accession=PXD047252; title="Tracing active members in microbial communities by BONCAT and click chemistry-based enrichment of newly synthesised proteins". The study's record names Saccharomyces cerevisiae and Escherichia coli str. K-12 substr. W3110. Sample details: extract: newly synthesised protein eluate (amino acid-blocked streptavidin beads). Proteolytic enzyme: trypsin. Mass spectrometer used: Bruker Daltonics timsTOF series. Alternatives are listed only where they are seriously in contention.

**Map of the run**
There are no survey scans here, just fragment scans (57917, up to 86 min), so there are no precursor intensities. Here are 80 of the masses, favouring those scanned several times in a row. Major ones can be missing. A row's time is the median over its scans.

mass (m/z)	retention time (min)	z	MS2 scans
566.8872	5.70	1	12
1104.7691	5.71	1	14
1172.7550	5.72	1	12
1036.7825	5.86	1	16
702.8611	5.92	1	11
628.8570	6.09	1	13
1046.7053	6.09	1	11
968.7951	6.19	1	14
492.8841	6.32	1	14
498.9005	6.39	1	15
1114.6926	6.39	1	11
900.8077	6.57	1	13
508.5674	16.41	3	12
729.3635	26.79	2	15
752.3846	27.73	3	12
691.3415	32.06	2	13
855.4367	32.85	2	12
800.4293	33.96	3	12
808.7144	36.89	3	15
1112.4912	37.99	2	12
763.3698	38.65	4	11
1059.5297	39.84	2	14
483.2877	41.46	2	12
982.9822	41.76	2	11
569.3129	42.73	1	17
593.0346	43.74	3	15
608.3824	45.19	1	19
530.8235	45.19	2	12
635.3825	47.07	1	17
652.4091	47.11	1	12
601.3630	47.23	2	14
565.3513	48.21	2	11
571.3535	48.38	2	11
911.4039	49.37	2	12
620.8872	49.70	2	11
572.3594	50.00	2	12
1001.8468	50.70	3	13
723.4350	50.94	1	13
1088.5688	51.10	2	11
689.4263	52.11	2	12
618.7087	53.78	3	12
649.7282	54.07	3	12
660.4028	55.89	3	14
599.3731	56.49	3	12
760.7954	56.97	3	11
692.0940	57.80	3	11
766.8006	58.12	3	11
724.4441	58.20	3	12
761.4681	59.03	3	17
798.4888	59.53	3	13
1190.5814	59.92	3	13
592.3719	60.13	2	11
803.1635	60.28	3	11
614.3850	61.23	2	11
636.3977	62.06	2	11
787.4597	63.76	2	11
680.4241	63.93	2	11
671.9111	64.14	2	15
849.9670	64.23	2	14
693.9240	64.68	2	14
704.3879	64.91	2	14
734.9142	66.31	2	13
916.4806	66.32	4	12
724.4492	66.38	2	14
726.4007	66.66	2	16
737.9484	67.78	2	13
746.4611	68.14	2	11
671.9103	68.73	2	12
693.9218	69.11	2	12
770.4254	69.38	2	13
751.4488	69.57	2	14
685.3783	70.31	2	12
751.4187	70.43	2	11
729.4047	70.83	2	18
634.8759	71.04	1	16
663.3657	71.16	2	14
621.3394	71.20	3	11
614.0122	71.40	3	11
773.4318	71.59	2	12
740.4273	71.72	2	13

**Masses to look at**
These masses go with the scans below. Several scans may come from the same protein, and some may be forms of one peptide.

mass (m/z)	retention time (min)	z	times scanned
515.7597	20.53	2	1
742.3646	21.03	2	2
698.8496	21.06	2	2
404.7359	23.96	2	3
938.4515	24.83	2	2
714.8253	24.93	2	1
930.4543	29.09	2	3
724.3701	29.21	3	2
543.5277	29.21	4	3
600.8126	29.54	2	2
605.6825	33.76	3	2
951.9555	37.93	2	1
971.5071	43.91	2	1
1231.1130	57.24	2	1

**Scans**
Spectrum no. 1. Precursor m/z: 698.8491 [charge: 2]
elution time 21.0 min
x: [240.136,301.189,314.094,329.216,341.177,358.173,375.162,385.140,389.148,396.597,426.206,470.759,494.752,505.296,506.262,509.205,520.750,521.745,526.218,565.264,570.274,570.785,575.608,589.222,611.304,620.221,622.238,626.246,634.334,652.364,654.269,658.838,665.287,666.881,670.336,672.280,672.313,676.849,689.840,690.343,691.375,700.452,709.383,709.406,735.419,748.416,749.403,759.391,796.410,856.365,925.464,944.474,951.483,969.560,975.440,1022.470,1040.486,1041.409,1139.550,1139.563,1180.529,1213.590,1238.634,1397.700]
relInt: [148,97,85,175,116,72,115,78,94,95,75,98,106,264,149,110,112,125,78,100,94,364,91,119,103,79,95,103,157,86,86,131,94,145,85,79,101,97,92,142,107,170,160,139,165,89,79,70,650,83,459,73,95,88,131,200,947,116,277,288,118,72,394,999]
Best match: GTVVDESGFTKEK [99%]
Ions assigned:
b(3)-H2O 240.136
y(4) 505.296
int(FTKE) 506.262
y(9)²⁺ 520.750
y(10)²⁺ 570.274
y(11)-NH3²⁺ 611.304
y(5) 652.364
y(12)²⁺ 670.336
precursor-H2O²⁺ 689.840
precursor-NH3²⁺ 690.343
y(6)-H2O 691.375
y(6) 709.383
y(7) 796.410
y(8) 925.464
b(10)-H2O 975.440
y(9)-H2O 1022.470
y(9) 1040.486
y(10) 1139.563
y(11) 1238.634

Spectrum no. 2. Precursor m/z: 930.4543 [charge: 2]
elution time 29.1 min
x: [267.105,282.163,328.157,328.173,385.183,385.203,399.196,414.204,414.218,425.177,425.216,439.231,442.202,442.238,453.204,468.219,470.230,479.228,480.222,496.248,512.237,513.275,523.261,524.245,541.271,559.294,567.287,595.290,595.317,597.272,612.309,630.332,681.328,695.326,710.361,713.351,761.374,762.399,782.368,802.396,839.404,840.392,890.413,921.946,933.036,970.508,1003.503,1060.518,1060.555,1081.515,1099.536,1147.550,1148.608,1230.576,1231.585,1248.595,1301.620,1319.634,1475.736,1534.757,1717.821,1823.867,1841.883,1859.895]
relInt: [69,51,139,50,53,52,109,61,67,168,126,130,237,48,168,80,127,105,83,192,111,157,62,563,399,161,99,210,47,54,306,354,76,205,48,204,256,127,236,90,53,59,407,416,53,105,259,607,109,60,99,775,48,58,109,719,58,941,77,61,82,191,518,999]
Best match: AANAGGVATSGLEMAQNAAR [99%]
Ions assigned:
b(4) 328.157
b(5) 385.183
y(4)-NH3 414.204
b(6)-NH3 425.177
b(6) 442.202
a(7) 513.275
b(7)-H2O 523.261
b(7)-NH3 524.245
b(7) 541.271
y(5) 559.294
b(8)-NH3 595.290
b(8) 612.309
y(6) 630.332
b(9) 713.351
y(7) 761.374
b(10)-H2O 782.368
y(17)²⁺ 802.396
b(11)-H2O 839.404
b(11)-NH3 840.392
y(8) 890.413
precursor-NH3²⁺ 921.946
b(12) 970.508
y(9) 1003.503
y(10) 1060.518
b(13)-H2O 1081.515
b(13) 1099.536
y(11) 1147.550
b(14) 1230.576
y(12)-NH3 1231.585
y(12) 1248.595
b(15) 1301.620
y(13) 1319.634
y(15) 1475.736
y(18) 1717.821
precursor 1859.895

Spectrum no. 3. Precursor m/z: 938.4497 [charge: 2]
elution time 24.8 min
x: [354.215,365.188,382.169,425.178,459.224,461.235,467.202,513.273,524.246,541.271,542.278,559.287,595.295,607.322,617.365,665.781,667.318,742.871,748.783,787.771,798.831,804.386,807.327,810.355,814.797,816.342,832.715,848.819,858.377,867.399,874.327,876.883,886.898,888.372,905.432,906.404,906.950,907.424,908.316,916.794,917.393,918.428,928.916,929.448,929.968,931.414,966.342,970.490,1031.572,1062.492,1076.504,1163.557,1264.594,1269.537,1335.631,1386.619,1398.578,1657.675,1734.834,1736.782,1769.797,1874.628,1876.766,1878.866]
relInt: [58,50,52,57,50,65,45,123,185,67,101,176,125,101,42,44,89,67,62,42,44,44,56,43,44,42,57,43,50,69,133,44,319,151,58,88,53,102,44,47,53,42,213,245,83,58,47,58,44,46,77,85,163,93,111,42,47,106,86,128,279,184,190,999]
Against scan 2, the neutral mass is about 15.99 Da heavier. Recurring here: that scan's b(7), b(12) and y(5). Shifted by that mass: scan 2's y(8) to 906.404, y(10) to 1076.504, y(11) to 1163.557, y(12) to 1264.594, y(13) to 1335.631.
Best match: AANAGGVATSGLEM(+15.99)AQNAAR [90%]
Ions assigned:
b(6)-NH3 425.178
a(7) 513.273
b(7)-NH3 524.246
b(7) 541.271
y(5)-NH3 542.278
y(5) 559.287
b(8)-NH3 595.295
y(18)²⁺ 867.399
y(8) 906.404
precursor-H2O²⁺ 929.448
b(12) 970.490
y(10) 1076.504
y(11) 1163.557
y(12) 1264.594
y(13) 1335.631

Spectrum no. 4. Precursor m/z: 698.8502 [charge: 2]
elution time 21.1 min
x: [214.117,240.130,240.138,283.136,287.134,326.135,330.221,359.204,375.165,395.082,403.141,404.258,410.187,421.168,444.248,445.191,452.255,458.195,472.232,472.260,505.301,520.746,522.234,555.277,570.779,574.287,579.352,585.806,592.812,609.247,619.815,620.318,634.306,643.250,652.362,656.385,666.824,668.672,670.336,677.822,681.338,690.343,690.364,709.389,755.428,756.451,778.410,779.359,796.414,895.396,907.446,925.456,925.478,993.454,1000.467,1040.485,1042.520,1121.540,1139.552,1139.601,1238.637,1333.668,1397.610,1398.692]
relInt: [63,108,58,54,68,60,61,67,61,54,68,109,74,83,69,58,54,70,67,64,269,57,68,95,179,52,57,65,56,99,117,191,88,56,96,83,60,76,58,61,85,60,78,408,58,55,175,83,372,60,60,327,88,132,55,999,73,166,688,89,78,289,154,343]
Same precursor as scan 1 and at about the same time. The peaks in common include scan 1's y(6), y(7), y(8), y(9), y(9)²⁺, y(10), y(11) and y(12)²⁺.
Best match: GTVVDESGFTKEK [99%]
Ions assigned:
b(3)-H2O 240.138
int(ESGF) 421.168
b(5) 472.232
y(4) 505.301
y(9)²⁺ 520.746
y(11)²⁺ 619.815
y(5) 652.362
y(12)²⁺ 670.336
precursor-NH3²⁺ 690.343
y(6) 709.389
y(7)-H2O 778.410
y(7) 796.414
y(8)-H2O 907.446
y(8) 925.456
b(10) 993.454
y(9) 1040.485
b(11) 1121.540
y(10) 1139.552
y(11) 1238.637

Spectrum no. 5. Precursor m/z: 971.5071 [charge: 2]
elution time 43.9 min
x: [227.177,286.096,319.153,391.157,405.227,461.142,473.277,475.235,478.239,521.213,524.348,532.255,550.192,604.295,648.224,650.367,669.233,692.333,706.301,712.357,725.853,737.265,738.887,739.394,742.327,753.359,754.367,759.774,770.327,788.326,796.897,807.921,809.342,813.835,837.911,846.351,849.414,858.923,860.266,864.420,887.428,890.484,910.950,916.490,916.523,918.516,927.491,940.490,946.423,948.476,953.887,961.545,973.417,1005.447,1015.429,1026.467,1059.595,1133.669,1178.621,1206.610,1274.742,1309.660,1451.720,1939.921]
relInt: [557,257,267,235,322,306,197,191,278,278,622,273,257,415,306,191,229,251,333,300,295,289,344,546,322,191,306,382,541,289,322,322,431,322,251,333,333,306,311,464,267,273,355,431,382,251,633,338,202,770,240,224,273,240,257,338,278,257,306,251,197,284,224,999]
Best match: LIYTASDLKVGLFQDTSA [55%]; or other [45%]
Ions assigned:
b(2) 227.177
b(4)-H2O 473.277
y(5) 521.213
y(16)-H2O²⁺ 849.414
y(11) 1178.621
b(12) 1274.742
y(14) 1451.720

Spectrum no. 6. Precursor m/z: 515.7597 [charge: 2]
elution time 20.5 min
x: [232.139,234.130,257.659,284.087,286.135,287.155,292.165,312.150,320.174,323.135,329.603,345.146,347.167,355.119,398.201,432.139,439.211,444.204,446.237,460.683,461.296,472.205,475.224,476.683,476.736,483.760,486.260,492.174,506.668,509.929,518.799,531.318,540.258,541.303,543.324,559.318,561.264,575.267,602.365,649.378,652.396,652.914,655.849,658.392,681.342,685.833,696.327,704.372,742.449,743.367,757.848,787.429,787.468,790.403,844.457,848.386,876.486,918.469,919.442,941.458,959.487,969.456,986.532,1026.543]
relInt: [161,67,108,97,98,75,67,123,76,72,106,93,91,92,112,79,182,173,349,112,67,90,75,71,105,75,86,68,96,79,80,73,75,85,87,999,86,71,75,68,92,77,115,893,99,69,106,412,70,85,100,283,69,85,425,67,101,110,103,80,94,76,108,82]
Best match: ADGEVLVDGR [99%]
Ions assigned:
y(2) 232.139
y(3) 347.167
b(4)-H2O 355.119
y(4) 446.237
b(5) 472.205
y(5)-H2O 541.303
y(5) 559.318
y(6) 658.392
y(7) 787.429
y(8) 844.457
y(9)-H2O 941.458
y(9) 959.487

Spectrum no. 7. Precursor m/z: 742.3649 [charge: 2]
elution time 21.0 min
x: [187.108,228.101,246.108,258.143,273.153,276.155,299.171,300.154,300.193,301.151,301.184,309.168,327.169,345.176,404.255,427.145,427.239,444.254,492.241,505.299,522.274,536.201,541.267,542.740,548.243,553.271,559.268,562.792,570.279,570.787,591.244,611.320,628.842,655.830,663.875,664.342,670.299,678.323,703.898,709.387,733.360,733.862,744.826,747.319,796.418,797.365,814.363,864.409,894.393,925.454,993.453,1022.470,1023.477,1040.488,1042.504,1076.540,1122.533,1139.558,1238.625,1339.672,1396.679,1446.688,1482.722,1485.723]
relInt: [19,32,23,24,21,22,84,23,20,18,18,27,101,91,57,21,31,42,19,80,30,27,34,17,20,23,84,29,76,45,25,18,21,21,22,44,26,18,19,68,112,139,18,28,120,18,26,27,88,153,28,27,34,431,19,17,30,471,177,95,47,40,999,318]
Compared with scan 4, the neutral mass is about 87.03 Da heavier. Shared peaks include that scan's y(4), y(6), y(7), y(8), y(9), y(10) and y(11). Shifted by that mass: scan 4's b(5) to 559.268 (b(6) here).
Best match: SGTVVDESGFTKEK [99%]
Ions assigned:
b(3)-H2O 228.101
b(3) 246.108
y(2)-H2O 258.143
y(2) 276.155
int(TVV) 300.193
b(4)-H2O 327.169
b(4) 345.176
y(4) 505.299
b(6)-H2O 541.267
b(6) 559.268
y(10)²⁺ 570.279
b(7)-H2O 670.299
y(6) 709.387
precursor-H2O²⁺ 733.360
precursor-H2O²⁺ isotope 733.862
y(7) 796.418
b(9)-H2O 814.363
y(8) 925.454
y(9)-H2O 1022.470
y(9)-H2O isotope 1023.477
y(9) 1040.488
y(10)-NH3 1122.533
y(10) 1139.558
y(11) 1238.625
y(12) 1339.672

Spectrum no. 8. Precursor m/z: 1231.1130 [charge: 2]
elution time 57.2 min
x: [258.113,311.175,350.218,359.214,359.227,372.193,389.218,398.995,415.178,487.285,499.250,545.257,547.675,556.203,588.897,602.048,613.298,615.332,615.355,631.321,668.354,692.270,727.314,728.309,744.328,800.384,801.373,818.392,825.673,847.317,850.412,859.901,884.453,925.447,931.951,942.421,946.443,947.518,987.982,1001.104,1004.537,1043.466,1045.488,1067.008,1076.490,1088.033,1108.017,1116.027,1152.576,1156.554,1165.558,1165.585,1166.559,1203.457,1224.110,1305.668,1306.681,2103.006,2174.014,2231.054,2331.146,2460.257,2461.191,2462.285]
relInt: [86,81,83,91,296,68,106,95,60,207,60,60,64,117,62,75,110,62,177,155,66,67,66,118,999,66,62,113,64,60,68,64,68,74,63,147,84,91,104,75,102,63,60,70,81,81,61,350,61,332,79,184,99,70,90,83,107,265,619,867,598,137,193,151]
Best match: AVAEGANMPTTIEATELFQQAGVL [99%]
Ions assigned:
y(4) 359.227
int(LFQ) 389.218
y(5) 487.285
b(6) 499.250
b(7) 613.298
y(6) 615.355
b(8)-NH3 727.314
b(8) 744.328
b(10) 942.421
y(9) 1004.537
b(11) 1043.466
b(12) 1156.554
y(12) 1305.668
y(12) isotope 1306.681
b(20) 2103.006
b(21) 2174.014
b(22) 2231.054

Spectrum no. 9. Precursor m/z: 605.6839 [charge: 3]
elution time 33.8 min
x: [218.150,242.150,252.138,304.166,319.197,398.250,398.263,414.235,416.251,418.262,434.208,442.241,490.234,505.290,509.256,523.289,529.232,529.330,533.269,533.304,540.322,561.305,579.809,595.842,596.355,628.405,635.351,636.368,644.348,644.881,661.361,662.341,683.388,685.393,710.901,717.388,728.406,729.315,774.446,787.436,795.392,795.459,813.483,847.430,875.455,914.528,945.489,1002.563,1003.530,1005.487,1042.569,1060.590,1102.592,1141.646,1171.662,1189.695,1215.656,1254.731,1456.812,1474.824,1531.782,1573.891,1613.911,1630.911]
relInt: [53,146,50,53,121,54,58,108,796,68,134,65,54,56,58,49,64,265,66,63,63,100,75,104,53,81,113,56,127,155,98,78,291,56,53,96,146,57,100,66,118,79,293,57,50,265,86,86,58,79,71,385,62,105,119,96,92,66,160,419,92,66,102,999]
Best match: ALGVGEVKFTGQVLPTAK [99%]
Ions assigned:
y(2) 218.150
b(3) 242.150
y(3) 319.197
int(GEVK) 414.235
y(4) 416.251
y(5) 529.330
y(6) 628.405
b(13)-NH3²⁺ 635.351
y(12)-NH3²⁺ 636.368
y(12)²⁺ 644.881
y(8) 813.483
y(9) 914.528
b(10) 1002.563
b(11)-NH3 1042.569
y(11) 1189.695
y(14)-H2O 1456.812
y(14) 1474.824
y(15) 1573.891
y(16) 1630.911

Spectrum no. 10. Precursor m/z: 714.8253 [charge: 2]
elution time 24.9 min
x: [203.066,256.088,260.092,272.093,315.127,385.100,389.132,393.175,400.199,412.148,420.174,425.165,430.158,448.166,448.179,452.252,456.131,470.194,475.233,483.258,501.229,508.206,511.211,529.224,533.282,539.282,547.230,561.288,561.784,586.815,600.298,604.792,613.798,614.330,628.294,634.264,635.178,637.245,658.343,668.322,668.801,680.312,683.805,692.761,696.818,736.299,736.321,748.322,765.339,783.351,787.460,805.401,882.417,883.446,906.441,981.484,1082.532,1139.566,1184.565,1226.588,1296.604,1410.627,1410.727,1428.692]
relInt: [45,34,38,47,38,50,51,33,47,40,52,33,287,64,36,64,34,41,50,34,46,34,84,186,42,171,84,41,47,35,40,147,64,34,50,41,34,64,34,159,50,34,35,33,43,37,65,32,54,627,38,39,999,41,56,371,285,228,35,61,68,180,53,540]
Best match: DSSGTVVDESGFTK [99%]
Ions assigned:
b(2) 203.066
b(3)-H2O 272.093
int(DESG) 389.132
int(SGFT) 393.175
a(5) 420.174
b(5)-H2O 430.158
b(5) 448.166
y(4) 452.252
b(6)-H2O 529.224
y(5) 539.282
b(6) 547.230
y(12)-H2O²⁺ 604.792
y(12)²⁺ 613.798
b(7)-H2O 628.294
y(6) 668.322
y(7)-H2O 765.339
y(7) 783.351
y(8) 882.417
y(9) 981.484
y(10) 1082.532
y(11) 1139.566
y(12) 1226.588
y(13)-NH3 1296.604

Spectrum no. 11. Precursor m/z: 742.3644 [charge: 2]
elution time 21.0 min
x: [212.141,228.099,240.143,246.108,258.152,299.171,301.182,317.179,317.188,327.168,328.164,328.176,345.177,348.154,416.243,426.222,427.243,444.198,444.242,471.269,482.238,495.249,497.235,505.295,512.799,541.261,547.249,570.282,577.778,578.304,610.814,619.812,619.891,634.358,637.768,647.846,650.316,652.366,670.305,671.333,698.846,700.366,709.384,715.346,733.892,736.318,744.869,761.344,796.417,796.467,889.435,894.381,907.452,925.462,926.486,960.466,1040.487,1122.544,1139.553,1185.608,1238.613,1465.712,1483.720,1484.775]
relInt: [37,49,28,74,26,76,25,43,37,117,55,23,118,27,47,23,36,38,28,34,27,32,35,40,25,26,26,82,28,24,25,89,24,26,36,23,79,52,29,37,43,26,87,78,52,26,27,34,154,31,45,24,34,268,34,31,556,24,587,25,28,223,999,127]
The same precursor as scan 7 and at about the same time. The peaks in common include that scan's y(4), y(6), y(7), y(8), y(9), y(10), y(10)²⁺ and y(11).
Best match: SGTVVDESGFTKEK [99%]
Ions assigned:
b(3)-H2O 228.099
b(3) 246.108
a(4) 317.179
b(4)-H2O 327.168
b(4) 345.177
b(5) 444.242
y(4) 505.295
b(6)-H2O 541.261
y(10)²⁺ 570.282
y(11)-H2O²⁺ 610.814
y(11)²⁺ 619.812
y(5)-H2O 634.358
y(5) 652.366
b(7)-H2O 670.305
y(13)²⁺ 698.846
y(6) 709.384
y(7) 796.417
y(8)-H2O 907.452
y(8) 925.462
y(9) 1040.487
y(10)-NH3 1122.544
y(10) 1139.553
y(11) 1238.613
precursor 1483.720

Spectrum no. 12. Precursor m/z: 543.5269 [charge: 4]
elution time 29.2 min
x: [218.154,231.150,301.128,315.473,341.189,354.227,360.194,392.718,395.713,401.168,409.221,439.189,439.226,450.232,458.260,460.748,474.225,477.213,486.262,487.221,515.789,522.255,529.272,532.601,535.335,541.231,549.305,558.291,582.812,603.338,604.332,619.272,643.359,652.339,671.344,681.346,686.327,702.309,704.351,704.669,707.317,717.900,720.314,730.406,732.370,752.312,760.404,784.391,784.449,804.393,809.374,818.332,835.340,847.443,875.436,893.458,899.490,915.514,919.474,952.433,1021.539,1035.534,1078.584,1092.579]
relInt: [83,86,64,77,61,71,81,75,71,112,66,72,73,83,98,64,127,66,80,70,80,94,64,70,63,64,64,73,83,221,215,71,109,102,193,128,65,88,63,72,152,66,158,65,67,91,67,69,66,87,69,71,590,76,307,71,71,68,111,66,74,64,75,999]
Best match: ESYTKEDLLASGRGELFGAK [90%]
Ions assigned:
y(2) 218.154
y(10)³⁺ 341.189
int(YTKE) 522.255
y(12)²⁺ 603.338
y(18)³⁺ 652.339
y(19)³⁺ 681.346
y(7)-NH3 704.351
b(6)-H2O 720.314
b(7)-H2O 835.340
b(16)²⁺ 875.436
y(10) 1021.539
y(11) 1092.579

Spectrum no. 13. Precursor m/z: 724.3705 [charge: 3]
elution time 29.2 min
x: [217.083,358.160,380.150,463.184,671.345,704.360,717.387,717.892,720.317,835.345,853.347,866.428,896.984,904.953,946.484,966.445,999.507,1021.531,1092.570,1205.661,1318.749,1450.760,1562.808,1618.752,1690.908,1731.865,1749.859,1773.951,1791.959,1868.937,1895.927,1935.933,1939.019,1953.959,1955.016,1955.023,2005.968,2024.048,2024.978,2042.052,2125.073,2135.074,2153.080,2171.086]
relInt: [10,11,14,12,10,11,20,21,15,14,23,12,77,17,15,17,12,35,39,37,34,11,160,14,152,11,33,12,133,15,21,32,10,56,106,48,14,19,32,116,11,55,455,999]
Best match: ESYTKEDLLASGRGELFGAK [99%]
Ions assigned:
b(2) 217.083
int(EDL) 358.160
b(3) 380.150
b(4)-H2O 463.184
y(7)-NH3 704.360
y(14)²⁺ 717.387
y(14)²⁺ isotope 717.892
b(6)-H2O 720.317
b(7)-H2O 835.345
b(7) 853.347
b(16)-H2O²⁺ 866.428
b(8) 966.445
y(10) 1021.531
y(11) 1092.570
y(12) 1205.661
y(13) 1318.749
y(15) 1562.808
b(15)-H2O 1618.752
y(16) 1690.908
b(16)-H2O 1731.865
b(16) 1749.859
y(17)-H2O 1773.951
y(17) 1791.959
b(18)-H2O 1935.933
b(18) 1953.959
y(18) 1955.023
y(19)-H2O 2024.048
b(19) 2024.978
y(19) 2042.052
precursor 2171.086

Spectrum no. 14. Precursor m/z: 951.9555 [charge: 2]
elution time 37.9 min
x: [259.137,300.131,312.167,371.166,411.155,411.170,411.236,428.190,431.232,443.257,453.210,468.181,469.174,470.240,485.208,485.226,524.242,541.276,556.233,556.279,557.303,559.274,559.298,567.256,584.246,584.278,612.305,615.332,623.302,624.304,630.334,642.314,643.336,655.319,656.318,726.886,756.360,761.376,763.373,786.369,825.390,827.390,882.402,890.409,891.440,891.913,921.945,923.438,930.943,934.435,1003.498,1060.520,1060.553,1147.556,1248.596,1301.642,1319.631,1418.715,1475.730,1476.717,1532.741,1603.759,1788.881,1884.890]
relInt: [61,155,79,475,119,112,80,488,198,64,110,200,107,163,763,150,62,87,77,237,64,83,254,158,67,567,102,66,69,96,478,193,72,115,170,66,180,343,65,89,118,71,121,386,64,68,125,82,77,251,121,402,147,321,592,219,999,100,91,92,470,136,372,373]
Against scan 2, the neutral mass is about 43.00 Da heavier. Shared peaks include that scan's y(7), y(8), y(9), y(10), y(11), y(12), y(13) and y(15). Shifted by that mass: scan 2's b(4) to 371.166, b(5) to 428.190, b(6) to 485.208, b(7) to 584.278, b(8) to 655.319.
Best match: (+43.01)-AANAGGVATSGLEMAQNAAR [90%]
Ions assigned:
b(3) 300.131
b(4) 371.166
b(5)-NH3 411.155
b(5) 428.190
y(4) 431.232
b(6)-NH3 468.181
b(6) 485.208
y(5) 559.298
b(7)-NH3 567.256
b(7) 584.278
y(6) 630.334
b(8) 655.319
b(9) 756.360
y(7) 761.376
b(10)-H2O 825.390
b(11)-H2O 882.402
y(8) 890.409
y(9) 1003.498
y(10) 1060.520
y(11) 1147.556
y(12) 1248.596
y(13)-H2O 1301.642
y(13) 1319.631
y(14) 1418.715
y(15) 1475.730
y(16) 1532.741
y(17) 1603.759
y(19) 1788.881

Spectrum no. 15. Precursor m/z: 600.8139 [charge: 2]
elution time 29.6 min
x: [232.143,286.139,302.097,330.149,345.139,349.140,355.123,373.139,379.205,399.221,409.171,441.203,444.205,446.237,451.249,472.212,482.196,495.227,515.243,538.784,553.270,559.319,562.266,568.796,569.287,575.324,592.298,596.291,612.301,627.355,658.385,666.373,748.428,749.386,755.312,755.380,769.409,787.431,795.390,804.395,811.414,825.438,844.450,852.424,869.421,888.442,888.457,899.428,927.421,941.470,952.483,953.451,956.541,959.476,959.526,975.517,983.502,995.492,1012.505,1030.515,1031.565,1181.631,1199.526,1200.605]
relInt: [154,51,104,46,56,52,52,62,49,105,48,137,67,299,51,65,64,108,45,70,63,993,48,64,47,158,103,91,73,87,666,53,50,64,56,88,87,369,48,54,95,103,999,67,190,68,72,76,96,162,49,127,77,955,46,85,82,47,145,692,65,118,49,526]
Against scan 6, the neutral mass is about 170.11 Da heavier. Recurring here: that scan's y(2), y(4), y(5), y(6), y(7), y(8) and y(9).
Best match: GLADGEVLVDGR [99%]
Ions assigned:
y(2) 232.143
int(GEV) 286.139
int(DGE) 302.097
int(GEVL) 399.221
y(4) 446.237
y(5) 559.319
precursor-NH3²⁺ 592.298
y(6) 658.385
y(7) 787.431
y(8) 844.450
y(9)-H2O 941.470
y(9) 959.476
y(10)-H2O 1012.505
y(10) 1030.515

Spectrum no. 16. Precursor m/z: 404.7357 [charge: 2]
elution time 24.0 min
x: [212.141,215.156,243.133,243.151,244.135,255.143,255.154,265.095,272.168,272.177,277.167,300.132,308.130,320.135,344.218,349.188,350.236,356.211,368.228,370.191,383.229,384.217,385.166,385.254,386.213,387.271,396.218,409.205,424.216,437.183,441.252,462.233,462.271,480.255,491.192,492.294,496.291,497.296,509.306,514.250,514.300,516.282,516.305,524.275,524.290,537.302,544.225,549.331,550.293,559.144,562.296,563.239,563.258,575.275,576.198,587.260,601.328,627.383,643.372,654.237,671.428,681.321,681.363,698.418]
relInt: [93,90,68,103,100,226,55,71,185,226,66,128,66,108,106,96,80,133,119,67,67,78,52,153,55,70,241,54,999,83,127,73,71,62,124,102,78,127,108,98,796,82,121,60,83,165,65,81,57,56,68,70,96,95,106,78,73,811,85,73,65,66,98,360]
Best match: unidentified

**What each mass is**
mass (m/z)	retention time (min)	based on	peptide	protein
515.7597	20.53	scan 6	ADGEVLVDGR	fabA
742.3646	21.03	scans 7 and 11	SGTVVDESGFTKEK	gdhA
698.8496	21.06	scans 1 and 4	GTVVDESGFTKEK	gdhA
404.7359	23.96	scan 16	unknown	-
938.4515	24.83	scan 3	AANAGGVATSGLEM(+15.99)AQNAAR	gdhA
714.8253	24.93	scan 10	DSSGTVVDESGFTK	gdhA
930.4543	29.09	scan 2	AANAGGVATSGLEMAQNAAR	gdhA
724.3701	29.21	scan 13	ESYTKEDLLASGRGELFGAK	fabA
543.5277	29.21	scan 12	ESYTKEDLLASGRGELFGAK	fabA
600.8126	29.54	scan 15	GLADGEVLVDGR	fabA
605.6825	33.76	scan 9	ALGVGEVKFTGQVLPTAK	fabA
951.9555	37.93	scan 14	(+43.01)-AANAGGVATSGLEMAQNAAR	gdhA
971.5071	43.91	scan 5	LIYTASDLKVGLFQDTSA (uncertain)	fabA, if the peptide is right
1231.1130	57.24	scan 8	AVAEGANMPTTIEATELFQQAGVL	gdhA

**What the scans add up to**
- Scans 1, 2, 3, 4, 7, 8, 10, 11 and 14: 5 peptides of NADP-specific glutamate dehydrogenase (gdhA, P00370). These scans cover residues 263-278, 342-365 and 371-390 of its 447 residues.
- Scans 6, 9, 12, 13 and 15: 4 peptides of 3-hydroxydecanoyl-[acyl-carrier-protein] dehydratase (fabA, P0A6Q4). These scans cover residues 6-25, 106-123 and 142-153 of its 172 residues. Scan 5 may belong here too.